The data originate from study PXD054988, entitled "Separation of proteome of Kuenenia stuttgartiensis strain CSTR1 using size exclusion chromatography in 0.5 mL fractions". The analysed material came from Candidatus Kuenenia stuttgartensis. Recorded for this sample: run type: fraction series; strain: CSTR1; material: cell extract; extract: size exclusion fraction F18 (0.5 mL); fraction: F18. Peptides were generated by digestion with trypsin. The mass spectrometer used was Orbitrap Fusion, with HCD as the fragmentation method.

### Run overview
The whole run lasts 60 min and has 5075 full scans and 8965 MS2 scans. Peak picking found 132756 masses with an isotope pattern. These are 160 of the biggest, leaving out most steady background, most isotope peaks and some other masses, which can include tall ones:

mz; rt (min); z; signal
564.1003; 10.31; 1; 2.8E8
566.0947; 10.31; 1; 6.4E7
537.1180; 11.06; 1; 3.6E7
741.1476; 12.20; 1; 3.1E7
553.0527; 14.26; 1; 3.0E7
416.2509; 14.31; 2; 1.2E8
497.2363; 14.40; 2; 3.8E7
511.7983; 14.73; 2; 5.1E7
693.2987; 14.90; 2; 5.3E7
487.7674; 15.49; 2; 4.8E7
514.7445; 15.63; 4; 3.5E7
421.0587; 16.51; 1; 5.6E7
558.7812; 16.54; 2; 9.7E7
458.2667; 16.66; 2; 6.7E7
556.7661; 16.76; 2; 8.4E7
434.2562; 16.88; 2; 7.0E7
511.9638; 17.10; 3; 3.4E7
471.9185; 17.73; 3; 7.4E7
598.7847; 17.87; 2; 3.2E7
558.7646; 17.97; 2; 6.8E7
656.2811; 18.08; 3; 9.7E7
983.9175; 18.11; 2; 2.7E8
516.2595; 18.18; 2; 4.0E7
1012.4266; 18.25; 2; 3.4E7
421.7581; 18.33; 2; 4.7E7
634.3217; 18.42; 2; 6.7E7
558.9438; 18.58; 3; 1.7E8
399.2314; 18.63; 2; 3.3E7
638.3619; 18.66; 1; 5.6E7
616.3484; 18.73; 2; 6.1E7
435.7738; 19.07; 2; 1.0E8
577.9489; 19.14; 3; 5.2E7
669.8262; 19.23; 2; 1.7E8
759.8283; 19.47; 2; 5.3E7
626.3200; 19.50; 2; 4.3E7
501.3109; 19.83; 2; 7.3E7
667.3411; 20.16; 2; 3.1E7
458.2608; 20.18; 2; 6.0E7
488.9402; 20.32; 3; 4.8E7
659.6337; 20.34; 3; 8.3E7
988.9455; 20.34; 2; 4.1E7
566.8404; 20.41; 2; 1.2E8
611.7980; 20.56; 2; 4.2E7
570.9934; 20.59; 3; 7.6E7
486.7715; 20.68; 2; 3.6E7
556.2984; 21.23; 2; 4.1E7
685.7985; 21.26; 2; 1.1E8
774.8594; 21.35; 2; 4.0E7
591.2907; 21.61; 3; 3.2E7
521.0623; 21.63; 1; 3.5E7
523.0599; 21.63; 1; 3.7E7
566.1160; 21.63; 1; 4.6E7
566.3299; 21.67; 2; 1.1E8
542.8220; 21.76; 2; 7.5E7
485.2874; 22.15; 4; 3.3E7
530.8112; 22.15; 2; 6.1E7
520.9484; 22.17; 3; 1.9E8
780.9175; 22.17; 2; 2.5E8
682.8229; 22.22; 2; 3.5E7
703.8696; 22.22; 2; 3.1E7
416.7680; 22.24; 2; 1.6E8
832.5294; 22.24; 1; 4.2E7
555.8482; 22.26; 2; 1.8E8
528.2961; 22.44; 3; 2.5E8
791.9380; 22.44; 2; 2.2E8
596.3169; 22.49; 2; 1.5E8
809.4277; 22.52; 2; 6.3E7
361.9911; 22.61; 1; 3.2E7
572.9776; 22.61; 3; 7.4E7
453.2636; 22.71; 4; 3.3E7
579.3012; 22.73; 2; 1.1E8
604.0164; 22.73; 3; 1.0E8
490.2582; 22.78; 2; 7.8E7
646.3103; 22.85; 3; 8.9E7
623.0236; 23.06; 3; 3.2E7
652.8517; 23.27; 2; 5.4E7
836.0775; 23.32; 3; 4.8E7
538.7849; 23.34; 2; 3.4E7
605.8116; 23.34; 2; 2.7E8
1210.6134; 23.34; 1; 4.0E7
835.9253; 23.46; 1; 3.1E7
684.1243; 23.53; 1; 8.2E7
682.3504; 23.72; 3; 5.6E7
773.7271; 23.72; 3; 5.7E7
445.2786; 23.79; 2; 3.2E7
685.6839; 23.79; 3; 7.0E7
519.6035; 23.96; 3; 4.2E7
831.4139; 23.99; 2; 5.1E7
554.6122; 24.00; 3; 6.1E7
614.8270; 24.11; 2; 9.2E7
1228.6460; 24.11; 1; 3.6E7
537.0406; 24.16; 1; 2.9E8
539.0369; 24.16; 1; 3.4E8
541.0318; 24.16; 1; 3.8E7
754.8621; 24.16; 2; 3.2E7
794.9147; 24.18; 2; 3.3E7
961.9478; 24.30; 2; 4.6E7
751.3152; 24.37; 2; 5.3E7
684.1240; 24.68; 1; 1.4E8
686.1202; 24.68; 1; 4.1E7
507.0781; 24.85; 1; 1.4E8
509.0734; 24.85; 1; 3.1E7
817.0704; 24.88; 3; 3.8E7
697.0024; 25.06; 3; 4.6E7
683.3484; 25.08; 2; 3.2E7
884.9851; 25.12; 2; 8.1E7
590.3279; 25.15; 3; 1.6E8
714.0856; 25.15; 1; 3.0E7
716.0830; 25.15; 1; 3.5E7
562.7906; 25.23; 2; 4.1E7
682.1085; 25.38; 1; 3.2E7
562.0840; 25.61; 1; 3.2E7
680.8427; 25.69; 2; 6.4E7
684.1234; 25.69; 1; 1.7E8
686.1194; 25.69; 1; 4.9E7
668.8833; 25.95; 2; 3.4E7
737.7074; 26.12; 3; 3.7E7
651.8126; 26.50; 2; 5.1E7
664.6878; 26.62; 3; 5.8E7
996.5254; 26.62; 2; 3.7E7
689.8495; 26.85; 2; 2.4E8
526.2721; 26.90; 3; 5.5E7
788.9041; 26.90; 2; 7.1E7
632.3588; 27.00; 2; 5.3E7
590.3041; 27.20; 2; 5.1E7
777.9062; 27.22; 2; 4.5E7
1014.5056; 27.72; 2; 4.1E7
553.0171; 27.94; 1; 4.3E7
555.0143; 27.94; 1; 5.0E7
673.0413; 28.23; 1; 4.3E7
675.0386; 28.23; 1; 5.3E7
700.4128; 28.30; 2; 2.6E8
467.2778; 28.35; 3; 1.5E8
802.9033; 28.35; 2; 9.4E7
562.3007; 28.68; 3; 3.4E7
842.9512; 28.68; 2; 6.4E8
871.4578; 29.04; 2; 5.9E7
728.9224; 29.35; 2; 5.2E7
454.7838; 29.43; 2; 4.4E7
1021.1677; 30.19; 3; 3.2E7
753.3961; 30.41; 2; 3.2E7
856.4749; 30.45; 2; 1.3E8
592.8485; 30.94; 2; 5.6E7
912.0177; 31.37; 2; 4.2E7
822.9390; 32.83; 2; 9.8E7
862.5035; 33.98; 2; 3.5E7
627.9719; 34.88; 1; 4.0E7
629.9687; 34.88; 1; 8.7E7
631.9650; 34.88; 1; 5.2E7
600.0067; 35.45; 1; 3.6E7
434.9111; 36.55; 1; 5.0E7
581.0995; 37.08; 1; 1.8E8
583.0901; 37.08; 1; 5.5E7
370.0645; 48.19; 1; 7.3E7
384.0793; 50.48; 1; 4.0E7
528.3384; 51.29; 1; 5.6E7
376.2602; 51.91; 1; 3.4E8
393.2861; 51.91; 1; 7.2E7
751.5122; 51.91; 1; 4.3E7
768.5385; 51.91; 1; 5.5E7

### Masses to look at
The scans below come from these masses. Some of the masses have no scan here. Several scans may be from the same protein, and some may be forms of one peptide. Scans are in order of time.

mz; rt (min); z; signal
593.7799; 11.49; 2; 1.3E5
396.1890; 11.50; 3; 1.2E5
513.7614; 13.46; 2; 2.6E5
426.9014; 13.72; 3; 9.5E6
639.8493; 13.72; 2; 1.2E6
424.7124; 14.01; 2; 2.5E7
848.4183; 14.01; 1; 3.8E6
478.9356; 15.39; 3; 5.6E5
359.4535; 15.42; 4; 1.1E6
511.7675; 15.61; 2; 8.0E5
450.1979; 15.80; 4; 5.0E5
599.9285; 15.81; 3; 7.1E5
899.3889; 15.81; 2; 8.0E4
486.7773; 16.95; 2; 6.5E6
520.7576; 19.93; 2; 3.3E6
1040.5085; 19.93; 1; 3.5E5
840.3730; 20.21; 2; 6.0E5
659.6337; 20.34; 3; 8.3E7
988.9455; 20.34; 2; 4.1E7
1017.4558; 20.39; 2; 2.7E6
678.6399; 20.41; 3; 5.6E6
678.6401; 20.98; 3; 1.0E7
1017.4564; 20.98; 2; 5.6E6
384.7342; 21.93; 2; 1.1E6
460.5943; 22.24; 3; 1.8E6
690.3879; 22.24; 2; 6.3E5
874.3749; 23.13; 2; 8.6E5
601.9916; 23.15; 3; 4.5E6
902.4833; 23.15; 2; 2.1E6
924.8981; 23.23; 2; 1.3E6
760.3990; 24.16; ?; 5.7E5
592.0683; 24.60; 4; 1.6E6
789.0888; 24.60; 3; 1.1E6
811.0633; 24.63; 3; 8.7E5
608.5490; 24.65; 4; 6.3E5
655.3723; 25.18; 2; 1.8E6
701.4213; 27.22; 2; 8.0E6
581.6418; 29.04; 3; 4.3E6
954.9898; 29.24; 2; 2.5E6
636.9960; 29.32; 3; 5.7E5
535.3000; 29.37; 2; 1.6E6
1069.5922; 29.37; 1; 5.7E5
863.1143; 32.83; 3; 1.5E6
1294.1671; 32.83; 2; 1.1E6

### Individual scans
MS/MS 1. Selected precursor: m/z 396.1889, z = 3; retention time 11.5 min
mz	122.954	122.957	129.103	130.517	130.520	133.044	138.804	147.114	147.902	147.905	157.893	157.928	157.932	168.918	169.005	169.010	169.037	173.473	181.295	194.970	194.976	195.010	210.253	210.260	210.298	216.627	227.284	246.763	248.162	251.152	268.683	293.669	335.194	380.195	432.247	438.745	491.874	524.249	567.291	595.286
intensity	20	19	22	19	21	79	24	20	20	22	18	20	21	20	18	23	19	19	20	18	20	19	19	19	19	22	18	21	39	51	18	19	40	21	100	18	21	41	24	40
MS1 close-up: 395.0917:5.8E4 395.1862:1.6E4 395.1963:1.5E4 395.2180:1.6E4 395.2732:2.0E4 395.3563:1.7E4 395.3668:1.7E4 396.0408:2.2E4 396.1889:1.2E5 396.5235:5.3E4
Peptide call: LHESGAC[+57.0215]PSTK (confident)
Labelled peaks: 147.114 = y1, 248.162 = y2, 335.194 = y3, 432.247 = y4, 216.627 = y4++, 251.152 = b2, 380.195 = b3, 524.249 = b5, 595.286 = b6, 129.103 = y1-H2O, 567.291 = a6, 133.044 = imm C(cam)

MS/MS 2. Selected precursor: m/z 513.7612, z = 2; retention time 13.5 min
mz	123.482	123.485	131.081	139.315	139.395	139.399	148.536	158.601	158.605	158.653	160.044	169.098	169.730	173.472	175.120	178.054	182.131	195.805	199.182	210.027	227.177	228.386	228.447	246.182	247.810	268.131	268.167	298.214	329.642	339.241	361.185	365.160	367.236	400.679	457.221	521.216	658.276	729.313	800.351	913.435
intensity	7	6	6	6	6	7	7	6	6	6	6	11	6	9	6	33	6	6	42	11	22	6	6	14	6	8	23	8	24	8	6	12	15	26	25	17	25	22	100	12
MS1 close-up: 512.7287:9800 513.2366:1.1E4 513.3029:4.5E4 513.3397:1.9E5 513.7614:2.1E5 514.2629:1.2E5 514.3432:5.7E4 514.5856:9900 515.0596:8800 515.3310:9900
Peptide call: IIAAHC[+57.0215]GER (confident)
Labelled peaks: 175.120 = y1, 361.185 = y3, 521.216 = y4, 658.276 = y5, 329.642 = y5++, 729.313 = y6, 365.160 = y6++, 800.351 = y7, 400.679 = y7++, 913.435 = y8, 457.221 = y8++, 227.177 = b2, 298.214 = b3, 199.182 = a2

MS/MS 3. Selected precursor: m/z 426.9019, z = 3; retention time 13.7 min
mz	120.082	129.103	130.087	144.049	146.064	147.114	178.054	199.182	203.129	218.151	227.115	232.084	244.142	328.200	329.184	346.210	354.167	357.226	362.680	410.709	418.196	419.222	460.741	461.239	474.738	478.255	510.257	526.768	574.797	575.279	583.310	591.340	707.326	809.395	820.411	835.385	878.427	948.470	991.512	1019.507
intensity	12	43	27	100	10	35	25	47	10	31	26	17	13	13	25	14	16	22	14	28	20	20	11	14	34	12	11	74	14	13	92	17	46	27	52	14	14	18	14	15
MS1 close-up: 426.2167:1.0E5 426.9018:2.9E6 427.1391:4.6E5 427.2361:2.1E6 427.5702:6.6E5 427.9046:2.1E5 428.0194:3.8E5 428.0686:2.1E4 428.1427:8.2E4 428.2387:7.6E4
Peptide call: ILSRPHNDQAK (confident)
Labelled peaks: 147.114 = y1, 218.151 = y2, 346.210 = y3, 461.239 = y4, 575.279 = y5, 809.395 = y7, 526.768 = y9++, 583.310 = y10++, 129.103 = y1-H2O, 130.087 = y1-NH3, 328.200 = y3-H2O, 329.184 = y3-NH3, 948.470 = y8-NH3, 474.738 = y8-NH3++, 574.797 = y10-NH3++, 199.182 = a2, 244.142 = int SR, 357.226 = int LSR, 478.255 = int SRPH

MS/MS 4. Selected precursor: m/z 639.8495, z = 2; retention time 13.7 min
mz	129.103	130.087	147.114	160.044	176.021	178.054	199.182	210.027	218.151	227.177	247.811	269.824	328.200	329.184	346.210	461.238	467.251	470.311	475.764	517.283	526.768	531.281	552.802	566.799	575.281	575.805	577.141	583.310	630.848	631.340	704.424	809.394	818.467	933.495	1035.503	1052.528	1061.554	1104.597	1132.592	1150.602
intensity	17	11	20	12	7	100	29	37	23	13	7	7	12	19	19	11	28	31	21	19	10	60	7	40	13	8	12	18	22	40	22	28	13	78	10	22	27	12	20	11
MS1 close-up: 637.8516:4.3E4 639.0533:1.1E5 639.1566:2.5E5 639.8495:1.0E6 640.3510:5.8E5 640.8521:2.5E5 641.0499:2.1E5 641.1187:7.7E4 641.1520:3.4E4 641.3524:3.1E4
Same neutral mass as scan 3, in a different charge state and at about the same time. Shared peaks include that scan's y1, y2, y3, y4, y5, y7, y9++ and y10++.
Peptide call: ILSRPHNDQAK (confident)
Labelled peaks: 147.114 = y1, 218.151 = y2, 346.210 = y3, 461.238 = y4, 575.281 = y5, 809.394 = y7, 1052.528 = y9, 526.768 = y9++, 583.310 = y10++, 227.177 = b2, 470.311 = b4, 704.424 = b6, 818.467 = b7, 933.495 = b8, 467.251 = b8++, 1061.554 = b9, 531.281 = b9++, 1132.592 = b10, 566.799 = b10++, 129.103 = y1-H2O, 130.087 = y1-NH3, 328.200 = y3-H2O, 329.184 = y3-NH3, 1035.503 = y9-NH3, 199.182 = a2, 1104.597 = a10, 630.848 = precursor-H2O++, 631.340 = precursor-NH3++

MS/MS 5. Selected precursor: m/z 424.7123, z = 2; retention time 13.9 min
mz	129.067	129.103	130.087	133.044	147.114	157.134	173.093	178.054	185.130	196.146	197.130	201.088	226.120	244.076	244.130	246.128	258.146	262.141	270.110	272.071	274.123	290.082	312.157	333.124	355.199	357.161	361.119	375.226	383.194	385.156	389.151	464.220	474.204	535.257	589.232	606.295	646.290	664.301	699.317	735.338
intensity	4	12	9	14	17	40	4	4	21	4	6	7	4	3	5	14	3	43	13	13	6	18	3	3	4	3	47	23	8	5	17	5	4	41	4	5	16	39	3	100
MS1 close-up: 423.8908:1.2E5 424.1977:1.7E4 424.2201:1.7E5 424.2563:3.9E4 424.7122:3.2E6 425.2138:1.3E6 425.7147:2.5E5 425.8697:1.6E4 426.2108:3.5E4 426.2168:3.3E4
Peptide call: IAEC[+57.0215]IDK (confident)
Labelled peaks: 147.114 = y1, 262.141 = y2, 375.226 = y3, 535.257 = y4, 664.301 = y5, 735.338 = y6, 185.130 = b2, 474.204 = b4, 129.103 = y1-H2O, 130.087 = y1-NH3, 244.130 = y2-H2O, 646.290 = y5-H2O, 157.134 = a2, 173.093 = int AE-CO, 201.088 = int AE, 246.128 = int C[+57.0215]I-CO, 272.071 = int EC[+57.0215]-H2O, 274.123 = int C[+57.0215]I, 290.082 = int EC[+57.0215], 361.119 = int AEC[+57.0215], 389.151 = int C[+57.0215]ID, 133.044 = imm C(cam)

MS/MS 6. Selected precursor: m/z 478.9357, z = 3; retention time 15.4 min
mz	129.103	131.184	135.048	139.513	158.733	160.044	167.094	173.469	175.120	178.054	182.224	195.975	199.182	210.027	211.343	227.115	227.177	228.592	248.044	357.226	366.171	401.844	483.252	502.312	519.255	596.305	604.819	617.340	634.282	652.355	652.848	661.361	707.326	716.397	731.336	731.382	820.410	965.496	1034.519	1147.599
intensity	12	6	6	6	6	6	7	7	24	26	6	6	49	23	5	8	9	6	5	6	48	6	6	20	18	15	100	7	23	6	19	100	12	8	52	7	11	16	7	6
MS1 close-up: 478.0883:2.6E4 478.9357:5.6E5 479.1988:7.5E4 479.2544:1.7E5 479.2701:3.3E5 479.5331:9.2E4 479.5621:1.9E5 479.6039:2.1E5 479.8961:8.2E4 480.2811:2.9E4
Against scan 4, this peptide measures about 156.10 Da heavier. The peaks in common include that scan's b2. Shifted by that mass, divided by the ion's charge: scan 4's y3 to 502.312 (y4 here), y4 to 617.340 (y5 here), y5 to 731.382 (y6 here), y7 to 965.496 (y8 here), y9++ to 604.819 (y10++ here).
Peptide call: ILSRPHNDQAKR (confident)
Labelled peaks: 175.120 = y1, 502.312 = y4, 617.340 = y5, 731.382 = y6, 965.496 = y8, 483.252 = y8++, 604.819 = y10++, 661.361 = y11++, 227.177 = b2, 357.226 = y3-NH3, 596.305 = y10-NH3++, 652.355 = y11-H2O++, 652.848 = y11-NH3++, 199.182 = a2

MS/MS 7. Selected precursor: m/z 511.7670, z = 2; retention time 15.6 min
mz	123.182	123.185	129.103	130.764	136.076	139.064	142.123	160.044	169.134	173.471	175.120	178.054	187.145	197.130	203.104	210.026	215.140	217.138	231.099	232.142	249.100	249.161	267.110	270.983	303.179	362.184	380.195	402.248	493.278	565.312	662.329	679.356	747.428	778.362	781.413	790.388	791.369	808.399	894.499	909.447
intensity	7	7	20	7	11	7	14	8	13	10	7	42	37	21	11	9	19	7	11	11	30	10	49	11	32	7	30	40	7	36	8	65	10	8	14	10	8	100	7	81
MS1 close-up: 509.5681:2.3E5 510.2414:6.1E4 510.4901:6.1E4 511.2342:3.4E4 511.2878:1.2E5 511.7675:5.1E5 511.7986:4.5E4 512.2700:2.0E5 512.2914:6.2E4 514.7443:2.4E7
Peptide call: ITENYVAGR (confident)
Labelled peaks: 175.120 = y1, 232.142 = y2, 303.179 = y3, 402.248 = y4, 565.312 = y5, 679.356 = y6, 808.399 = y7, 909.447 = y8, 215.140 = b2, 662.329 = y6-NH3, 790.388 = y7-H2O, 791.369 = y7-NH3, 197.130 = b2-H2O, 187.145 = a2, 203.104 = int TE-CO, 231.099 = int TE, 136.076 = imm Y

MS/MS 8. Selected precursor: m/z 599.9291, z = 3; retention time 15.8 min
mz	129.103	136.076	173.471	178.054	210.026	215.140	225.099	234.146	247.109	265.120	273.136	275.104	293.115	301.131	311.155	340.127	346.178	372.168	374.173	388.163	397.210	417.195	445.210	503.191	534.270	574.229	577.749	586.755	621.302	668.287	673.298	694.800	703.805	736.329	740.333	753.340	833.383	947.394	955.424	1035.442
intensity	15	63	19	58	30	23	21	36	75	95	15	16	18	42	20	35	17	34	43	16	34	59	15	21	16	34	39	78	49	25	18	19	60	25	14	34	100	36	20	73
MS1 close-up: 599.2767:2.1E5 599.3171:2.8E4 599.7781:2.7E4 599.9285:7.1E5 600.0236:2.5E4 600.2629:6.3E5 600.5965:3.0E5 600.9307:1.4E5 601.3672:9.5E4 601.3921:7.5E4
Peptide call: EYVAYHSDPDSHYSK (confident)
Labelled peaks: 234.146 = y2, 397.210 = y3, 534.270 = y4, 621.302 = y5, 311.155 = y5++, 736.329 = y6, 833.383 = y7, 417.195 = y7++, 1035.442 = y9, 586.755 = y10++, 668.287 = y11++, 703.805 = y12++, 753.340 = y13++, 293.115 = b2, 129.103 = y1-H2O, 577.749 = y10-H2O++, 694.800 = y12-H2O++, 275.104 = b2-H2O, 374.173 = b3-H2O, 445.210 = b4-H2O, 947.394 = b8-H2O, 265.120 = a2, 225.099 = int HS, 273.136 = int YH-CO, 301.131 = int YH, 340.127 = int HSD, 372.168 = int AYH, 388.163 = int YHS, 503.191 = int YHSD, 136.076 = imm Y

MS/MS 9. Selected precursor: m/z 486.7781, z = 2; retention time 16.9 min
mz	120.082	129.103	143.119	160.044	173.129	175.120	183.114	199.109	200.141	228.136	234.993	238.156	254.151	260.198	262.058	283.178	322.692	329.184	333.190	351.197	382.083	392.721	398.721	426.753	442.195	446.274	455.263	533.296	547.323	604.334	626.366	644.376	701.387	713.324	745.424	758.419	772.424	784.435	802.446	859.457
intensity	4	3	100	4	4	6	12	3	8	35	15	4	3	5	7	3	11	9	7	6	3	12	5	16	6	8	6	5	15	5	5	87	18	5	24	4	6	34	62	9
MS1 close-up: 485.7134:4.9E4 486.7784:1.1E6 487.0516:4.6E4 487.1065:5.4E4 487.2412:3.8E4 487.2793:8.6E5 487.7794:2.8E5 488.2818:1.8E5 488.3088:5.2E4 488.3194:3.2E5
Peptide call: [+57.0215]-IGTPTIASR (leaning)
Labelled peaks: 175.120 = y1, 333.190 = y3, 446.274 = y4, 547.323 = y5, 644.376 = y6, 322.692 = y6++, 745.424 = y7, 802.446 = y8, 228.136 = b2, 329.184 = b3, 626.366 = y6-H2O, 784.435 = y8-H2O, 392.721 = y8-H2O++, 143.119 = a1, 200.141 = a2, 199.109 = int TP

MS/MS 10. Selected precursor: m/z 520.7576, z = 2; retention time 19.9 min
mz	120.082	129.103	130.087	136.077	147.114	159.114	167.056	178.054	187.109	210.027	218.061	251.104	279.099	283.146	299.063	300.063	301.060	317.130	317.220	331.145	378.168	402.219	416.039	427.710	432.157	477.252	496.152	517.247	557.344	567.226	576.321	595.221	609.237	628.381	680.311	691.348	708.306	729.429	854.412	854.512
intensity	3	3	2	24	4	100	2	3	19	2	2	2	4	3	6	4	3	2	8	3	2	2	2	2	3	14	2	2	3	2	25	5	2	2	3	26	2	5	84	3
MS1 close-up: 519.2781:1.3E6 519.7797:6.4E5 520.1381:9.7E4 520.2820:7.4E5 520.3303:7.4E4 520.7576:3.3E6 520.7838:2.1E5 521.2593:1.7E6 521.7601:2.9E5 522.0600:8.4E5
Peptide call: SVYDVC[+57.0215]GIK (confident)
Labelled peaks: 147.114 = y1, 317.220 = y3, 477.252 = y4, 576.321 = y5, 691.348 = y6, 854.412 = y7, 427.710 = y7++, 187.109 = b2, 129.103 = y1-H2O, 130.087 = y1-NH3, 159.114 = a2, 218.061 = int C[+57.0215]G, 251.104 = int YD-CO, 279.099 = int YD, 317.130 = int VC[+57.0215]G, 331.145 = int C[+57.0215]GI, 378.168 = int VYD, 432.157 = int DVC[+57.0215]G, 136.077 = imm Y

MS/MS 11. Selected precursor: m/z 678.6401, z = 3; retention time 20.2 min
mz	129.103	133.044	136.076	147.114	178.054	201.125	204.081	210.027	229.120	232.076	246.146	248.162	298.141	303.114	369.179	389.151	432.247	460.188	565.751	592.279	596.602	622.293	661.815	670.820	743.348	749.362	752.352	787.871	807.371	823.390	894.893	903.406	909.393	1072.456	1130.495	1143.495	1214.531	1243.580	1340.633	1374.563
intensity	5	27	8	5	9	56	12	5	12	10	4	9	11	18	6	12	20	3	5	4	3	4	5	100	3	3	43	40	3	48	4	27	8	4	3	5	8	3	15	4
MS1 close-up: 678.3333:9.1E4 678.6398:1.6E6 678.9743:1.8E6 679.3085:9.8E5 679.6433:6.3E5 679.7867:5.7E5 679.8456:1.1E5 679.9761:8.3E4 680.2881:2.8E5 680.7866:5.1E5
Compared with scan 1, the neutral mass is about 847.35 Da heavier. The peaks in common include that scan's y1, y2 and y4.
Peptide call: DLC[+57.0215]AAYPLH[+57.0215]ESGAC[+57.0215]PSTK (leaning); alternatively DLC[+57.0215]AAYPLHE[+57.0215]SGAC[+57.0215]PSTK (doubtful)
Labelled peaks (best match): 147.114 = y1, 248.162 = y2, 432.247 = y4, 592.279 = y5, 807.371 = y8, 1130.495 = y10, 565.751 = y10++, 1243.580 = y11, 622.293 = y11++, 1340.633 = y12, 670.820 = y12++, 752.352 = y13++, 787.871 = y14++, 823.390 = y15++, 903.406 = y16++, 229.120 = b2, 389.151 = b3, 460.188 = b4, 129.103 = y1-H2O, 661.815 = y12-H2O++, 743.348 = y13-H2O++, 894.893 = y16-NH3++, 201.125 = a2, 204.081 = int C[+57.0215]A-CO, 232.076 = int C[+57.0215]A, 303.114 = int C[+57.0215]AA, 133.044 = imm C(cam), 136.076 = imm Y

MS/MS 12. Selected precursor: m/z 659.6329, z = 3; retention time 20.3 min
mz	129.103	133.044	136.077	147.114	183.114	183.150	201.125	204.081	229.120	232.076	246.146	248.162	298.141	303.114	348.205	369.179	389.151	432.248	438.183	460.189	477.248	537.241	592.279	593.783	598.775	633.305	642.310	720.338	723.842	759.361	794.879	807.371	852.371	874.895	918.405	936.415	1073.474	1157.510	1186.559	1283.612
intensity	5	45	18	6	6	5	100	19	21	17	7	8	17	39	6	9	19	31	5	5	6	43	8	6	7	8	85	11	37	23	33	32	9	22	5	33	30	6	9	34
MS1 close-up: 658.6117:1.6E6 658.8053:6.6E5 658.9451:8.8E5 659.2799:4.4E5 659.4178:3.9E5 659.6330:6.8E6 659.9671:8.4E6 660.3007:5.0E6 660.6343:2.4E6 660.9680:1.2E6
Compared with scan 1, this peptide measures about 790.33 Da heavier. The peaks in common include scan 1's y1, y2 and y4.
Peptide call: DLC[+57.0215]AAYPLHESGAC[+57.0215]PSTK (confident)
Labelled peaks: 147.114 = y1, 248.162 = y2, 432.248 = y4, 592.279 = y5, 720.338 = y7, 807.371 = y8, 936.415 = y9, 1073.474 = y10, 537.241 = y10++, 1186.559 = y11, 593.783 = y11++, 1283.612 = y12, 642.310 = y12++, 723.842 = y13++, 759.361 = y14++, 794.879 = y15++, 874.895 = y16++, 229.120 = b2, 389.151 = b3, 460.189 = b4, 129.103 = y1-H2O, 918.405 = y9-H2O, 633.305 = y12-H2O++, 201.125 = a2, 204.081 = int C[+57.0215]A-CO, 232.076 = int C[+57.0215]A, 303.114 = int C[+57.0215]AA, 348.205 = int PLH, 477.248 = int PLHE, 133.044 = imm C(cam), 136.077 = imm Y

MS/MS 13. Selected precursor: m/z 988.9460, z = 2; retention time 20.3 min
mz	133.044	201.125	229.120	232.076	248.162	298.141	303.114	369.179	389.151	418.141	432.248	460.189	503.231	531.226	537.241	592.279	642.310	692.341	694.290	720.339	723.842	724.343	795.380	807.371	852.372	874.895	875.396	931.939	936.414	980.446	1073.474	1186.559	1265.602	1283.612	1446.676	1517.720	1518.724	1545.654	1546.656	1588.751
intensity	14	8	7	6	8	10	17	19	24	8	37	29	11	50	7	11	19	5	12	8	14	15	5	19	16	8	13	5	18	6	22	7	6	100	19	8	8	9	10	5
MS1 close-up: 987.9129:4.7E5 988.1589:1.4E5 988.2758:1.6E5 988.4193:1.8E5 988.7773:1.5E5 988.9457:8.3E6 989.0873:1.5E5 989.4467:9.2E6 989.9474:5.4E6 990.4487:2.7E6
The same neutral mass as scan 12, at another charge and at about the same time. The peaks in common include scan 12's y9, y10, y10++, y11, y12, y12++, y13++ and y16++.
Peptide call: DLC[+57.0215]AAYPLHESGAC[+57.0215]PSTK (confident)
Labelled peaks: 248.162 = y2, 432.248 = y4, 592.279 = y5, 720.339 = y7, 807.371 = y8, 936.414 = y9, 1073.474 = y10, 537.241 = y10++, 1186.559 = y11, 1283.612 = y12, 642.310 = y12++, 1446.676 = y13, 723.842 = y13++, 1517.720 = y14, 1588.751 = y15, 874.895 = y16++, 229.120 = b2, 389.151 = b3, 460.189 = b4, 531.226 = b5, 694.290 = b6, 1545.654 = b14, 1265.602 = y12-H2O, 201.125 = a2, 503.231 = a5, 980.446 = precursor-NH3++, 232.076 = int C[+57.0215]A, 303.114 = int C[+57.0215]AA, 133.044 = imm C(cam), 724.343 = y13++ isotope, 875.396 = y16++ isotope, 1518.724 = y14 isotope, 1546.656 = b14 isotope

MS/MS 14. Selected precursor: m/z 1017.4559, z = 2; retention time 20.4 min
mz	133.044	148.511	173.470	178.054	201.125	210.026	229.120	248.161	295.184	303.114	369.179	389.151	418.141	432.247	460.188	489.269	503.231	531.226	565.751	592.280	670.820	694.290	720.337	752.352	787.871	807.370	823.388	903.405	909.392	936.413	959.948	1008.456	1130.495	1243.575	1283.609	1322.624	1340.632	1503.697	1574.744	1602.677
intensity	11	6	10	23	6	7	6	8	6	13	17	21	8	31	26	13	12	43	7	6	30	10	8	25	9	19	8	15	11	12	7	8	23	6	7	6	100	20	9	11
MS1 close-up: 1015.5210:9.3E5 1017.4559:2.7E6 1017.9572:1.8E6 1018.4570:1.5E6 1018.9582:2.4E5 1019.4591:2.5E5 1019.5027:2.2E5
Relative to scan 13, the neutral mass is about 57.02 Da heavier. Shared peaks include scan 13's b5, b6, y2, y4, y5, y7, y8 and y9. Moved by the same mass, divided by the ion's charge: scan 13's b14 to 1602.677, y10 to 1130.495, y10++ to 565.751, y11 to 1243.575, y12 to 1340.632.
Peptide call: DLC[+57.0215]AAYPLH[+57.0215]ESGAC[+57.0215]PSTK (leaning)
Labelled peaks: 248.161 = y2, 432.247 = y4, 592.280 = y5, 720.337 = y7, 807.370 = y8, 936.413 = y9, 1130.495 = y10, 565.751 = y10++, 1243.575 = y11, 1340.632 = y12, 670.820 = y12++, 1503.697 = y13, 752.352 = y13++, 1574.744 = y14, 787.871 = y14++, 823.388 = y15++, 903.405 = y16++, 959.948 = y17++, 229.120 = b2, 389.151 = b3, 460.188 = b4, 531.226 = b5, 694.290 = b6, 1602.677 = b14, 1322.624 = y12-H2O, 201.125 = a2, 503.231 = a5, 1008.456 = precursor-H2O++, 303.114 = int C[+57.0215]AA, 133.044 = imm C(cam)

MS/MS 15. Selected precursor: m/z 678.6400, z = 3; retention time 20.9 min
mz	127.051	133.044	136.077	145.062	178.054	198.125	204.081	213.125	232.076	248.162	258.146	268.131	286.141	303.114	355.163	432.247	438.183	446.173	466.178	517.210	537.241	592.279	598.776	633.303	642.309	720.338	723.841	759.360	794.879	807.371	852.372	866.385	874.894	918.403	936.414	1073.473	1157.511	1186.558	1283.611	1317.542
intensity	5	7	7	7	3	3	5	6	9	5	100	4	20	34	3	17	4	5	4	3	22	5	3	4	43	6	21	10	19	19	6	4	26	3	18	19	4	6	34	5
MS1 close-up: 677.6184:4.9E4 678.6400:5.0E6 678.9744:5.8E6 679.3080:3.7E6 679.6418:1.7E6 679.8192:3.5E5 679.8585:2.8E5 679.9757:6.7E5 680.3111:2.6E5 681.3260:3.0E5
Against scan 13, this peptide measures about 57.02 Da heavier. Recurring here: that scan's y9, y10, y10++, y11, y12, y12++, y13++ and y16++. Shifted by that mass: scan 13's b2 to 286.141, b3 to 446.173, b4 to 517.210.
Peptide call: [+57.0215]-DLC[+57.0215]AAYPLHESGAC[+57.0215]PSTK (tentative); alternatively D[+57.0215]LC[+57.0215]AAYPLHESGAC[+57.0215]PSTK (doubtful)
Labelled peaks (best match): 248.162 = y2, 432.247 = y4, 592.279 = y5, 720.338 = y7, 807.371 = y8, 936.414 = y9, 1073.473 = y10, 537.241 = y10++, 1186.558 = y11, 1283.611 = y12, 642.309 = y12++, 723.841 = y13++, 759.360 = y14++, 794.879 = y15++, 874.894 = y16++, 286.141 = b2, 446.173 = b3, 517.210 = b4, 918.403 = y9-H2O, 633.303 = y12-H2O++, 866.385 = y16-NH3++, 268.131 = b2-H2O, 145.062 = a1, 258.146 = a2, 204.081 = int C[+57.0215]A-CO, 232.076 = int C[+57.0215]A, 303.114 = int C[+57.0215]AA, 466.178 = int C[+57.0215]AAY, 133.044 = imm C(cam), 136.077 = imm Y

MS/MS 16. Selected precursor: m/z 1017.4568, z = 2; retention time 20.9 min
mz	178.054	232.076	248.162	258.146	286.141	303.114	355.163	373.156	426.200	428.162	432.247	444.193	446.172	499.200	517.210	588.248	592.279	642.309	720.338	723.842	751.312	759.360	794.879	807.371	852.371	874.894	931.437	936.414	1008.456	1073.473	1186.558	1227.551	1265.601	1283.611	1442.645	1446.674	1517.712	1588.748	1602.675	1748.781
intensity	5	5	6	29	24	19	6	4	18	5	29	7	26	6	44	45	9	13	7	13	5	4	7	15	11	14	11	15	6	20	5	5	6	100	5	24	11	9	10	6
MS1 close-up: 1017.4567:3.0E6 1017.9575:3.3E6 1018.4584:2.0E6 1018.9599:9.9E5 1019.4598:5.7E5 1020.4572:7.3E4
Compared with scan 13, the neutral mass is about 57.02 Da heavier. Shared peaks include that scan's y11, y12, y12++, y13, y13++, y14, y15 and y16++. Shifted by that mass: scan 13's b2 to 286.141, b3 to 446.172, b4 to 517.210, b5 to 588.248, b6 to 751.312.
Peptide call: [+57.0215]-DLC[+57.0215]AAYPLHESGAC[+57.0215]PSTK (fairly confident)
Labelled peaks: 248.162 = y2, 432.247 = y4, 592.279 = y5, 720.338 = y7, 807.371 = y8, 936.414 = y9, 1073.473 = y10, 1186.558 = y11, 1283.611 = y12, 642.309 = y12++, 1446.674 = y13, 723.842 = y13++, 1517.712 = y14, 759.360 = y14++, 1588.748 = y15, 794.879 = y15++, 1748.781 = y16, 874.894 = y16++, 931.437 = y17++, 286.141 = b2, 446.172 = b3, 517.210 = b4, 588.248 = b5, 751.312 = b6, 1227.551 = b10, 1442.645 = b13, 1602.675 = b14, 1265.601 = y12-H2O, 428.162 = b3-H2O, 499.200 = b4-H2O, 258.146 = a2, 1008.456 = precursor-H2O++, 232.076 = int C[+57.0215]A, 303.114 = int C[+57.0215]AA

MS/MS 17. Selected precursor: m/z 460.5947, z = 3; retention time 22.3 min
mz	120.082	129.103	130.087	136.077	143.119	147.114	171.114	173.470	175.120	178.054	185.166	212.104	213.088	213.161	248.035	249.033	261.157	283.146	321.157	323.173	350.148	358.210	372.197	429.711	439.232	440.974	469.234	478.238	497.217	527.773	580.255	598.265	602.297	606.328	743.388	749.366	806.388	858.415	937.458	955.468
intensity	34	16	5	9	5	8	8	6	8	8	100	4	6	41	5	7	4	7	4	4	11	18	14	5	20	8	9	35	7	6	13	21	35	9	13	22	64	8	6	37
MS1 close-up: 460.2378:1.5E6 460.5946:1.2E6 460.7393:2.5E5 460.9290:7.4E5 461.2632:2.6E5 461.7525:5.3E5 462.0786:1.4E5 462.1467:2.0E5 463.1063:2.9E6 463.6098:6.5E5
Peptide call: IVLVPDHFTPNK (confident)
Labelled peaks: 147.114 = y1, 261.157 = y2, 358.210 = y3, 606.328 = y5, 743.388 = y6, 372.197 = y6++, 858.415 = y7, 429.711 = y7++, 955.468 = y8, 478.238 = y8++, 527.773 = y9++, 213.161 = b2, 129.103 = y1-H2O, 130.087 = y1-NH3, 937.458 = y8-H2O, 469.234 = y8-H2O++, 185.166 = a2, 212.104 = int PN, 213.088 = int PD, 350.148 = int PDH, 497.217 = int PDHF, 598.265 = int PDHFT, 120.082 = imm F

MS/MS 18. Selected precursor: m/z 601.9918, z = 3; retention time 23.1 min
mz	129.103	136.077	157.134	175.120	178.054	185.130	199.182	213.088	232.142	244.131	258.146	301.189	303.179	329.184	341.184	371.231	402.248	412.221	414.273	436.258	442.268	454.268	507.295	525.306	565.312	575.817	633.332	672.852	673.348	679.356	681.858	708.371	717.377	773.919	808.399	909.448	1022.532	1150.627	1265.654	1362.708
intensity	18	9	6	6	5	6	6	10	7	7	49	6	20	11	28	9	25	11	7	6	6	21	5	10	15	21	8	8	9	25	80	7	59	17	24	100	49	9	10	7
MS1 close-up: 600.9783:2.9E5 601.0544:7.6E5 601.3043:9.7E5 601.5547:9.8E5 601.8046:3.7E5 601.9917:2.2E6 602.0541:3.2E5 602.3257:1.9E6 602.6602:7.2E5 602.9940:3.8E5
Compared with scan 7, the neutral mass is about 781.43 Da heavier. Shared peaks include scan 7's y1, y2, y3, y4, y5, y6, y7 and y8.
Peptide call: SGIIAPDKITENYVAGR (confident)
Labelled peaks: 175.120 = y1, 232.142 = y2, 303.179 = y3, 402.248 = y4, 565.312 = y5, 679.356 = y6, 808.399 = y7, 909.448 = y8, 1022.532 = y9, 1150.627 = y10, 575.817 = y10++, 1265.654 = y11, 633.332 = y11++, 1362.708 = y12, 681.858 = y12++, 717.377 = y13++, 773.919 = y14++, 258.146 = b3, 371.231 = b4, 442.268 = b5, 672.852 = y12-H2O++, 673.348 = y12-NH3++, 708.371 = y13-H2O++, 414.273 = a5, 157.134 = int IA-CO, 185.130 = int IA, 213.088 = int PD, 244.131 = int DK, 341.184 = int PDK, 412.221 = int APDK, 454.268 = int PDKI, 136.077 = imm Y

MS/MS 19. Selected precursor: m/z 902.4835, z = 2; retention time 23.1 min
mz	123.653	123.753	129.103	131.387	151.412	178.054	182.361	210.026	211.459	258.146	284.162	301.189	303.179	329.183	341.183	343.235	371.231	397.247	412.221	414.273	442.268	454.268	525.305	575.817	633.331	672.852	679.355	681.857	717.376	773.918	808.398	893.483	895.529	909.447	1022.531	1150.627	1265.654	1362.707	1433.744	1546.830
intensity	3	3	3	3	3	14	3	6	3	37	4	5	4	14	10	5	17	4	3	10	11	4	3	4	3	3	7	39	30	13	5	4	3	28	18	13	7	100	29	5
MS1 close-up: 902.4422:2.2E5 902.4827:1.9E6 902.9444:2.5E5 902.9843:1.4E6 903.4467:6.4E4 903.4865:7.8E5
The same neutral mass as scan 18, in a different charge state and at about the same time. The peaks in common include that scan's y10, y10++, y11, y11++, y12, y12++, y13++ and y14++.
Peptide call: SGIIAPDKITENYVAGR (confident)
Labelled peaks: 303.179 = y3, 679.355 = y6, 808.398 = y7, 909.447 = y8, 1022.531 = y9, 1150.627 = y10, 575.817 = y10++, 1265.654 = y11, 633.331 = y11++, 1362.707 = y12, 681.857 = y12++, 1433.744 = y13, 717.376 = y13++, 1546.830 = y14, 773.918 = y14++, 258.146 = b3, 371.231 = b4, 442.268 = b5, 895.529 = b9, 672.852 = y12-H2O++, 343.235 = a4, 414.273 = a5, 893.483 = precursor-H2O++, 341.183 = int PDK, 412.221 = int APDK, 454.268 = int PDKI

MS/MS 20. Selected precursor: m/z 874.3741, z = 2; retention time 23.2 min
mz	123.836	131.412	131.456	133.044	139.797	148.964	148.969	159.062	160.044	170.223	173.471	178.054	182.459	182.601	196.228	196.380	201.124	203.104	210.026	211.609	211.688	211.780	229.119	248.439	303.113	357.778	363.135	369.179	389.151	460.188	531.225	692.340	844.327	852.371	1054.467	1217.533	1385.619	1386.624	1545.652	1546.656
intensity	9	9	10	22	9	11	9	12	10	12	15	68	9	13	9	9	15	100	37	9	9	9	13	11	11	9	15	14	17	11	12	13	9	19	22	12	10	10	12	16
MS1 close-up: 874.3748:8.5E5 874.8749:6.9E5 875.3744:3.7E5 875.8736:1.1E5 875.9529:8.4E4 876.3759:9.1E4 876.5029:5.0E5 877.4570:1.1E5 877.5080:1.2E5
Against scan 12, this peptide measures about 229.14 Da lighter. Shared peaks include scan 12's b2, b3 and b4. Moved by the same mass: that scan's y4 to 203.104 (y2 here), y5 to 363.135 (y3 here), y10 to 844.327 (y8 here), y12 to 1054.467 (y10 here).
Peptide call: DLC[+57.0215]AAYPLHESGAC[+57.0215]PS (confident)
Labelled peaks: 203.104 = y2, 363.135 = y3, 844.327 = y8, 1054.467 = y10, 1217.533 = y11, 229.119 = b2, 389.151 = b3, 460.188 = b4, 531.225 = b5, 1385.619 = b13, 1545.652 = b14, 201.124 = a2, 303.113 = int C[+57.0215]AA, 133.044 = imm C(cam), 1386.624 = b13 isotope, 1546.656 = b14 isotope

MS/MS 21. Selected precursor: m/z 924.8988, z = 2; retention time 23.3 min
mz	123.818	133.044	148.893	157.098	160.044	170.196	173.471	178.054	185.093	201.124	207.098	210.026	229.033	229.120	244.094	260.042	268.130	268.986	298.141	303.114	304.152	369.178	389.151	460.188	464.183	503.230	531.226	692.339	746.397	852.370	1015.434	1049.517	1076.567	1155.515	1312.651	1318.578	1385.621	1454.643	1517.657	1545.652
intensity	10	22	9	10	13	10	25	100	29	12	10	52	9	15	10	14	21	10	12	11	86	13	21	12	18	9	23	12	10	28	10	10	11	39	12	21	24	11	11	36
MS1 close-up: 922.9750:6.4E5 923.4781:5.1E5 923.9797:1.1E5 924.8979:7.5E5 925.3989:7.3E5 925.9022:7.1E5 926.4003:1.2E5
Compared with scan 20, the neutral mass is about 101.05 Da heavier. The peaks in common include that scan's b2, b3, b4, b5, b13 and b14. Moved by the same mass: scan 20's y2 to 304.152 (y3 here), y3 to 464.183 (y4 here), y10 to 1155.515 (y11 here), y11 to 1318.578 (y12 here).
Peptide call: DLC[+57.0215]AAYPLHESGAC[+57.0215]PST (confident)
Labelled peaks: 207.098 = y2, 304.152 = y3, 464.183 = y4, 1155.515 = y11, 1318.578 = y12, 229.120 = b2, 389.151 = b3, 460.188 = b4, 531.226 = b5, 1385.621 = b13, 1545.652 = b14, 201.124 = a2, 503.230 = a5, 1517.657 = a14, 303.114 = int C[+57.0215]AA, 133.044 = imm C(cam)

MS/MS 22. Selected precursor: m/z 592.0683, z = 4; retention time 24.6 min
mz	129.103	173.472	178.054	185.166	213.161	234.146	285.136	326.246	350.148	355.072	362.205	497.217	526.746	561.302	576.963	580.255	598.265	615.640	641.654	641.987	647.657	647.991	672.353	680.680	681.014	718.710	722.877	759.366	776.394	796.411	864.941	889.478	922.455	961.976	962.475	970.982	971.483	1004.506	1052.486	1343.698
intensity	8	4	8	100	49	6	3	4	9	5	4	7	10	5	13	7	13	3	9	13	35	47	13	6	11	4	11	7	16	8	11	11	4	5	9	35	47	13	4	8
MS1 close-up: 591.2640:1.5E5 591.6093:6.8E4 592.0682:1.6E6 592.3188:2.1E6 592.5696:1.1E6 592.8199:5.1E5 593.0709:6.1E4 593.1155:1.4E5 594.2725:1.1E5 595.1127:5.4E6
Against scan 17, this peptide measures about 985.48 Da heavier. Shared peaks include scan 17's b2. Moved by the same mass, divided by the ion's charge: that scan's y3 to 1343.698 (y12 here), y6++ to 864.941 (y15++ here), y7++ to 922.455 (y16++ here), y8++ to 970.982 (y17++ here).
Peptide call: IVLVPDHFTPNKDIQSAQQSK (confident)
Labelled peaks: 234.146 = y2, 362.205 = y3, 561.302 = y5, 776.394 = y7, 889.478 = y8, 1004.506 = y9, 1343.698 = y12, 672.353 = y12++, 722.877 = y13++, 796.411 = y14++, 864.941 = y15++, 576.963 = y15+++, 922.455 = y16++, 970.982 = y17++, 647.657 = y17+++, 680.680 = y18+++, 213.161 = b2, 326.246 = b3, 129.103 = y1-H2O, 759.366 = y7-NH3, 961.976 = y17-H2O++, 962.475 = y17-NH3++, 185.166 = a2, 285.136 = int HF, 350.148 = int PDH, 497.217 = int PDHF, 598.265 = int PDHFT, 647.991 = y17+++ isotope, 681.014 = y18+++ isotope, 971.483 = y17++ isotope

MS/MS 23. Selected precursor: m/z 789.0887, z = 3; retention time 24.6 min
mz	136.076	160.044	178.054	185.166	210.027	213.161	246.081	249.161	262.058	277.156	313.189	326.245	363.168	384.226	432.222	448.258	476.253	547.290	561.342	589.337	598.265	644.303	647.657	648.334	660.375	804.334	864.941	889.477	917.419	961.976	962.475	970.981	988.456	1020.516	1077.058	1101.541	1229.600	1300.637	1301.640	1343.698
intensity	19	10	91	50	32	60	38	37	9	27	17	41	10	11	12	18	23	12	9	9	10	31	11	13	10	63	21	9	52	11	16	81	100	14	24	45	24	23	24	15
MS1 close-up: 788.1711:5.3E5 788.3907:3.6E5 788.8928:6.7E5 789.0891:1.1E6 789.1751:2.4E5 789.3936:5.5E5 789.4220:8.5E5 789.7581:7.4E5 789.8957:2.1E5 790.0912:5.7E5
The same neutral mass as scan 22, at another charge and at about the same time. Shared peaks include that scan's b2, b3, y8, y12, y15++ and y17++.
Peptide call: IVLVPDHFTPNKDIQSAQQSK (fairly confident)
Labelled peaks: 648.334 = y6, 889.477 = y8, 1343.698 = y12, 864.941 = y15++, 970.981 = y17++, 1020.516 = y18++, 1077.058 = y19++, 213.161 = b2, 326.245 = b3, 961.976 = y17-H2O++, 962.475 = y17-NH3++, 185.166 = a2, 598.265 = int PDHFT
Probable co-eluting peptide: YLAGAIAIC[+57.0215]PDEAGR/2 at m/z 788.89, with 277.156 = b2, 432.222 = y4, 476.253 = b5, 589.337 = b6, 644.303 = y6, 660.375 = b7, 804.334 = y7, 917.419 = y8, 988.456 = y9, 1101.541 = y10, 1229.600 = y12, 1300.637 = y13

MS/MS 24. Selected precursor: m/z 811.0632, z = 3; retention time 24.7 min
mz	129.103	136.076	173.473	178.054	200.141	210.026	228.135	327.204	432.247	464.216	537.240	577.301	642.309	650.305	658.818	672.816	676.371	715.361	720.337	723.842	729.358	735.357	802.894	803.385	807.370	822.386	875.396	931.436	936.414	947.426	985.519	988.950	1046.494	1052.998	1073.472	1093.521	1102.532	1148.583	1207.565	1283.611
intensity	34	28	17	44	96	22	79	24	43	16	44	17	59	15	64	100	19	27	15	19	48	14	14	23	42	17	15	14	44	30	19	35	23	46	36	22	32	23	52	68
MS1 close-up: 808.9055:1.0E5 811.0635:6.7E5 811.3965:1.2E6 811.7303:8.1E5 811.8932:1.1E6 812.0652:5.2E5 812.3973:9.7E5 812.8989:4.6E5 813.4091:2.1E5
Relative to scan 16, this peptide measures about 397.27 Da heavier. Shared peaks include scan 16's y7, y8, y9, y10, y12, y12++, y13++ and y17++. Shifted by that mass: scan 16's b5 to 985.519 (b9 here), b6 to 1148.583 (b10 here).
Peptide call: NIVKDLC[+57.0215]AAYPLHESGAC[+57.0215]PSTK (confident)
Labelled peaks: 432.247 = y4, 720.337 = y7, 807.370 = y8, 936.414 = y9, 1073.472 = y10, 537.240 = y10++, 1283.611 = y12, 642.309 = y12++, 723.842 = y13++, 931.436 = y17++, 988.950 = y18++, 1052.998 = y19++, 1102.532 = y20++, 735.357 = y20+++, 228.135 = b2, 327.204 = b3, 985.519 = b9, 1148.583 = b10, 129.103 = y1-H2O, 1093.521 = y20-H2O++, 200.141 = a2, 136.076 = imm Y

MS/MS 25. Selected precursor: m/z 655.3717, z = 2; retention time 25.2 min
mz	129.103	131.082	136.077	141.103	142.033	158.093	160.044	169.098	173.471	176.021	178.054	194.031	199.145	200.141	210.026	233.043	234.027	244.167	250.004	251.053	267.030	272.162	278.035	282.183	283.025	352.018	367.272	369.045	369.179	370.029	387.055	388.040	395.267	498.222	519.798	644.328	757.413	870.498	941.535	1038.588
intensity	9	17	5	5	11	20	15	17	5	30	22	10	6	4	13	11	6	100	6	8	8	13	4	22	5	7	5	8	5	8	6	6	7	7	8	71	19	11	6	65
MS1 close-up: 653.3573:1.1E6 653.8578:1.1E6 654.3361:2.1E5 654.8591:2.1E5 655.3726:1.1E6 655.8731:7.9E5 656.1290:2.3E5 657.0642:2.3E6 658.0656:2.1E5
Peptide call: none found

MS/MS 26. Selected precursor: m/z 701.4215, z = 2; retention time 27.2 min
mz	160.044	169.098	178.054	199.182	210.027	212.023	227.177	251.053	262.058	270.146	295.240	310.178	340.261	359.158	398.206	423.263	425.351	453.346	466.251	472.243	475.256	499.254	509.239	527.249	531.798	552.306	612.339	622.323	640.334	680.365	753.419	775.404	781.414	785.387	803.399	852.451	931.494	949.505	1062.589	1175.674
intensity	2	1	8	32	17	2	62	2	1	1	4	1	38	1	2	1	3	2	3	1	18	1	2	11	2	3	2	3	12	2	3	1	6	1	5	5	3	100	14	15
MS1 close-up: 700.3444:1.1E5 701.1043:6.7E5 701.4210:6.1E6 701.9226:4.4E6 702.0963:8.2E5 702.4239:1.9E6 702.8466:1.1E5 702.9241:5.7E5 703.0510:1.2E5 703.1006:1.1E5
Peptide call: LIIIPATQEIYK (confident)
Labelled peaks: 310.178 = y2, 423.263 = y3, 552.306 = y4, 680.365 = y5, 781.414 = y6, 852.451 = y7, 949.505 = y8, 475.256 = y8++, 1062.589 = y9, 531.798 = y9++, 1175.674 = y10, 227.177 = b2, 340.261 = b3, 453.346 = b4, 931.494 = y8-H2O, 466.251 = y8-H2O++, 199.182 = a2, 425.351 = a4, 169.098 = int PA, 270.146 = int PAT, 359.158 = int TQE, 398.206 = int PATQ, 472.243 = int TQEI, 527.249 = int PATQE, 640.334 = int PATQEI

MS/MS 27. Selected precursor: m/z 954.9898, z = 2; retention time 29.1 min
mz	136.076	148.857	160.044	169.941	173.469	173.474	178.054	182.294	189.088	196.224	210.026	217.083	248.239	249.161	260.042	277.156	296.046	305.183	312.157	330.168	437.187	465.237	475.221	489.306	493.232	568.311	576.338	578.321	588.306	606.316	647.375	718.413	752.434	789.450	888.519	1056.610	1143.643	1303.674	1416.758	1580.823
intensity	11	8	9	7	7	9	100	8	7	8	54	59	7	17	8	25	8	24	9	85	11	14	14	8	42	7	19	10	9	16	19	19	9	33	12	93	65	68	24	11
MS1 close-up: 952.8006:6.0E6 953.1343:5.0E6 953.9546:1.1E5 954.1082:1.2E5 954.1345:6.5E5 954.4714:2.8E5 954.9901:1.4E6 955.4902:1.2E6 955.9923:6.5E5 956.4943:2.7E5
Peptide call: SEIYLC[+57.0215]SPAVAAASAITGK (confident)
Labelled peaks: 305.183 = y3, 489.306 = y5, 576.338 = y6, 647.375 = y7, 718.413 = y8, 789.450 = y9, 888.519 = y10, 1056.610 = y12, 1143.643 = y13, 1303.674 = y14, 1416.758 = y15, 217.083 = b2, 330.168 = b3, 493.232 = b4, 606.316 = b5, 312.157 = b3-H2O, 475.221 = b4-H2O, 588.306 = b5-H2O, 189.088 = a2, 465.237 = a4, 578.321 = a5, 249.161 = int IY-CO, 277.156 = int IY, 437.187 = int YLC[+57.0215], 136.076 = imm Y

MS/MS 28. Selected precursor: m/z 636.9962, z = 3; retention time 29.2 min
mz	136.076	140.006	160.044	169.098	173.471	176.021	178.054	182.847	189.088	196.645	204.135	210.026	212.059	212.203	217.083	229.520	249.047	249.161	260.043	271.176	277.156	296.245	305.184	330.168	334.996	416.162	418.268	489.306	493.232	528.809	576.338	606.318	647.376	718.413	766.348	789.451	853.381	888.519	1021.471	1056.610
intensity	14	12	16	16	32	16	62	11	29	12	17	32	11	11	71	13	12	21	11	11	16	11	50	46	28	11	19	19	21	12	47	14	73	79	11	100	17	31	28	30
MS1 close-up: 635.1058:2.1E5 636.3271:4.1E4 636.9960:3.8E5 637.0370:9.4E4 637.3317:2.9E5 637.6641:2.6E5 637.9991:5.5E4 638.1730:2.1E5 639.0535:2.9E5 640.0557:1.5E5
Same neutral mass as scan 27, at another charge and at about the same time. Recurring here: that scan's y3, y5, y6, y7, y8, y9, y10 and y12.
Peptide call: SEIYLC[+57.0215]SPAVAAASAITGK (confident)
Labelled peaks: 204.135 = y2, 305.184 = y3, 418.268 = y4, 489.306 = y5, 576.338 = y6, 647.376 = y7, 718.413 = y8, 789.451 = y9, 888.519 = y10, 1056.610 = y12, 528.809 = y12++, 217.083 = b2, 330.168 = b3, 493.232 = b4, 606.318 = b5, 766.348 = b6, 853.381 = b7, 1021.471 = b9, 189.088 = a2, 169.098 = int PA, 249.161 = int IY-CO, 277.156 = int IY, 416.162 = int C[+57.0215]SPA, 136.076 = imm Y

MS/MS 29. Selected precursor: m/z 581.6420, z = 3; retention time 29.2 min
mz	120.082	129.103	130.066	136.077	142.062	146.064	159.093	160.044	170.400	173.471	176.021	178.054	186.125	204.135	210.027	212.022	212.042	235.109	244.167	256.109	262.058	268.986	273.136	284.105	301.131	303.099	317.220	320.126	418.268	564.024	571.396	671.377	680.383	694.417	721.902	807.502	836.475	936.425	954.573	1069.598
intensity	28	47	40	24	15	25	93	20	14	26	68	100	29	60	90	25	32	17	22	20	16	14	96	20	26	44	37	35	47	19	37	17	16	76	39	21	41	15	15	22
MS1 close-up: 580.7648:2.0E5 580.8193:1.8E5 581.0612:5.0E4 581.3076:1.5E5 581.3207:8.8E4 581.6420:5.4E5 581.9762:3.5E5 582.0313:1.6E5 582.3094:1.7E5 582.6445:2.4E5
Peptide call: NWTSGKDFILYTIGK (confident)
Labelled peaks: 204.135 = y2, 317.220 = y3, 418.268 = y4, 694.417 = y6, 807.502 = y7, 954.573 = y8, 1069.598 = y9, 671.377 = y12++, 721.902 = y13++, 301.131 = b2, 936.425 = b8, 129.103 = y1-H2O, 186.125 = y2-H2O, 284.105 = b2-NH3, 273.136 = a2, 120.082 = imm F, 136.077 = imm Y, 159.093 = imm W

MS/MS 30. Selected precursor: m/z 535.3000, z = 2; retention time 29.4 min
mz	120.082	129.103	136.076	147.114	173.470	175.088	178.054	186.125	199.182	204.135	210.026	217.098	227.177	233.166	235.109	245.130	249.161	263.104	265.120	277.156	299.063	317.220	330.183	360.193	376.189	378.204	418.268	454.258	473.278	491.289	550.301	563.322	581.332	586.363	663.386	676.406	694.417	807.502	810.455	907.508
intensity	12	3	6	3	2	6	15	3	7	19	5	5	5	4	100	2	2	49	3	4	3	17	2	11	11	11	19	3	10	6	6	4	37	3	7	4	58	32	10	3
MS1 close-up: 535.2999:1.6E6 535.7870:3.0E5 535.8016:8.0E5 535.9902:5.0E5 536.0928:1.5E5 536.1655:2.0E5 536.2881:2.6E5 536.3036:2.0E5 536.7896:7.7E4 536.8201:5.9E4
Compared with scan 29, the neutral mass is about 673.32 Da lighter. Recurring here: scan 29's y2, y3, y4, y6 and y7. Shifted by that mass: that scan's b8 to 263.104 (b2 here).
Peptide call: DFILYTIGK (confident)
Labelled peaks: 147.114 = y1, 204.135 = y2, 317.220 = y3, 418.268 = y4, 581.332 = y5, 694.417 = y6, 807.502 = y7, 263.104 = b2, 376.189 = b3, 129.103 = y1-H2O, 186.125 = y2-H2O, 563.322 = y5-H2O, 676.406 = y6-H2O, 235.109 = a2, 199.182 = int IL-CO, 227.177 = int IL, 249.161 = int LY-CO, 265.120 = int YT, 277.156 = int LY, 360.193 = int LYT-H2O, 378.204 = int LYT, 491.289 = int ILYT, 120.082 = imm F, 136.076 = imm Y
Probable co-eluting peptide: YPFIFIDR/2 at m/z 535.79, with 550.301 = y4, 663.386 = y5, 810.455 = y6, 907.508 = y7

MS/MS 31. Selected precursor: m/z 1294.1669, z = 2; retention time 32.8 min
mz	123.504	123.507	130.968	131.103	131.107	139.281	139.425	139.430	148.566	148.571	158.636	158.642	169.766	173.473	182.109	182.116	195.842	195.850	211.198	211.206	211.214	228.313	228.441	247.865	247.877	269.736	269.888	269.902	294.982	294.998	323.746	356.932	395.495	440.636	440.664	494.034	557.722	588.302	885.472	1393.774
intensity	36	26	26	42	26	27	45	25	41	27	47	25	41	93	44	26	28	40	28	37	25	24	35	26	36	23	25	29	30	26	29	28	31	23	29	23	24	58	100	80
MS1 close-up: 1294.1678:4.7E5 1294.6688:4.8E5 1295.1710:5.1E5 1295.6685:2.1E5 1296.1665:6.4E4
Peptide call: VYEFNAEEIVPQVALPSLPENTK (tentative)
Labelled peaks: 588.302 = y5, 885.472 = y8, 1393.774 = y13

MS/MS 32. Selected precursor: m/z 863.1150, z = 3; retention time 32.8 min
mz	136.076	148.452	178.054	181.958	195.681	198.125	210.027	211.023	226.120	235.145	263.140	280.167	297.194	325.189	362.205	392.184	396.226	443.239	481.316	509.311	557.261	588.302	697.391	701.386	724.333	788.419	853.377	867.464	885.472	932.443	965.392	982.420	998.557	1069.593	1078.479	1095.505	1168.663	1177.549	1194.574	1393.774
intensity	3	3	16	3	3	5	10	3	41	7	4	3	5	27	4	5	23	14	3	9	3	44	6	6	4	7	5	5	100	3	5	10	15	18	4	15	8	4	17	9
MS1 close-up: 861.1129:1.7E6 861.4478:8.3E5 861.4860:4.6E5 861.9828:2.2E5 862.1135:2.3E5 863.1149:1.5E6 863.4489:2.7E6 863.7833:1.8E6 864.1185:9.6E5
Peptide call: VYEFNAEEIVPQVALPSLPENTK (confident)
Labelled peaks: 362.205 = y3, 588.302 = y5, 701.386 = y6, 788.419 = y7, 885.472 = y8, 443.239 = y8++, 998.557 = y9, 1069.593 = y10, 1168.663 = y11, 1393.774 = y13, 697.391 = y13++, 263.140 = b2, 392.184 = b3, 724.333 = b6, 853.377 = b7, 982.420 = b8, 1095.505 = b9, 1194.574 = b10, 867.464 = y8-H2O, 965.392 = b8-NH3, 1078.479 = b9-NH3, 1177.549 = b10-NH3, 235.145 = a2, 198.125 = int PQ-CO, 226.120 = int PQ, 325.189 = int VPQ, 396.226 = int PQVA, 509.311 = int PQVAL, 136.076 = imm Y

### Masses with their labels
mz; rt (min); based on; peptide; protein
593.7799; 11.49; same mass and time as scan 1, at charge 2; LHESGAC[+57.0215]PSTK; glyA
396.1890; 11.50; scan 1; LHESGAC[+57.0215]PSTK; glyA
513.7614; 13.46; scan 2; IIAAHC[+57.0215]GER; leuC
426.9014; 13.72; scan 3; ILSRPHNDQAK; glyA
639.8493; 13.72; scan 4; ILSRPHNDQAK; glyA
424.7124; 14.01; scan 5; IAEC[+57.0215]IDK; glyA
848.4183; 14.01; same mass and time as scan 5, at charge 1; IAEC[+57.0215]IDK; glyA
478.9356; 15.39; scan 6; ILSRPHNDQAKR; glyA
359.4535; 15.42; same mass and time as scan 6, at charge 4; ILSRPHNDQAKR; glyA
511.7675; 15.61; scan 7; ITENYVAGR; leuC
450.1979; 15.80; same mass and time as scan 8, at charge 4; EYVAYHSDPDSHYSK; leuC
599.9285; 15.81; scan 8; EYVAYHSDPDSHYSK; leuC
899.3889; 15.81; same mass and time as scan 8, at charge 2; EYVAYHSDPDSHYSK; leuC
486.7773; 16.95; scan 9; [+57.0215]-IGTPTIASR (uncertain); glyA, if the peptide is right
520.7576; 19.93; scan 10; SVYDVC[+57.0215]GIK; leuC
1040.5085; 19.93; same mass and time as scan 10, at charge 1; SVYDVC[+57.0215]GIK; leuC
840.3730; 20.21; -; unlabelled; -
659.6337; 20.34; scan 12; DLC[+57.0215]AAYPLHESGAC[+57.0215]PSTK; glyA
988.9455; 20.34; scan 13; DLC[+57.0215]AAYPLHESGAC[+57.0215]PSTK; glyA
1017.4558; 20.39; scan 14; DLC[+57.0215]AAYPLH[+57.0215]ESGAC[+57.0215]PSTK (uncertain); glyA, if the peptide is right
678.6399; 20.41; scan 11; DLC[+57.0215]AAYPLH[+57.0215]ESGAC[+57.0215]PSTK (uncertain); glyA, if the peptide is right
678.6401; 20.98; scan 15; [+57.0215]-DLC[+57.0215]AAYPLHESGAC[+57.0215]PSTK (uncertain); glyA, if the peptide is right
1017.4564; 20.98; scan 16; [+57.0215]-DLC[+57.0215]AAYPLHESGAC[+57.0215]PSTK; glyA
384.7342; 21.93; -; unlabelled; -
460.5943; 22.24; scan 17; IVLVPDHFTPNK; leuC
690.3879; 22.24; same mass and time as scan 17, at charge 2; IVLVPDHFTPNK; leuC
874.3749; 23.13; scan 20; DLC[+57.0215]AAYPLHESGAC[+57.0215]PS; glyA
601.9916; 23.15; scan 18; SGIIAPDKITENYVAGR; leuC
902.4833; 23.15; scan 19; SGIIAPDKITENYVAGR; leuC
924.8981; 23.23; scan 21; DLC[+57.0215]AAYPLHESGAC[+57.0215]PST; glyA
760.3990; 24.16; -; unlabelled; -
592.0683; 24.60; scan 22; IVLVPDHFTPNKDIQSAQQSK; leuC
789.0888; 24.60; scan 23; IVLVPDHFTPNKDIQSAQQSK; leuC
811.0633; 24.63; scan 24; NIVKDLC[+57.0215]AAYPLHESGAC[+57.0215]PSTK; glyA
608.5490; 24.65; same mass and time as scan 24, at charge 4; NIVKDLC[+57.0215]AAYPLHESGAC[+57.0215]PSTK; glyA
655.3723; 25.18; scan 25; unlabelled; -
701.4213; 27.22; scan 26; LIIIPATQEIYK; leuC
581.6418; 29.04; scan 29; NWTSGKDFILYTIGK; leuC
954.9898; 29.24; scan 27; SEIYLC[+57.0215]SPAVAAASAITGK; leuC
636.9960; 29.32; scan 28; SEIYLC[+57.0215]SPAVAAASAITGK; leuC
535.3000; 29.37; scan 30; DFILYTIGK; leuC
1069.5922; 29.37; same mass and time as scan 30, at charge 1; DFILYTIGK; leuC
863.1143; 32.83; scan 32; VYEFNAEEIVPQVALPSLPENTK; leuC
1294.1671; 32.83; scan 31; VYEFNAEEIVPQVALPSLPENTK (uncertain); leuC, if the peptide is right

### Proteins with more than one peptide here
- Scans 1, 3, 4, 5, 6, 12, 13, 16, 20, 21 and 24: 8 peptides of Serine hydroxymethyltransferase (glyA, A0A2C9CE24, Kuenenia stuttgartiensis). These scans cover residues 376-394 and 398-419 of its 419 residues. Scans 9, 11, 14 and 15 may belong here too.
- Scans 2, 7, 8, 10, 17, 18, 19, 22, 23, 26, 27, 28, 29, 30 and 32: 12 peptides of 3-isopropylmalate dehydratase large subunit (leuC, Q1Q122, Kuenenia stuttgartiensis). These scans cover residues 16-24, 67-87, 178-192, 232-248, 252-298, 333-344 and 401-419 of its 437 residues. Scan 31 may belong here too.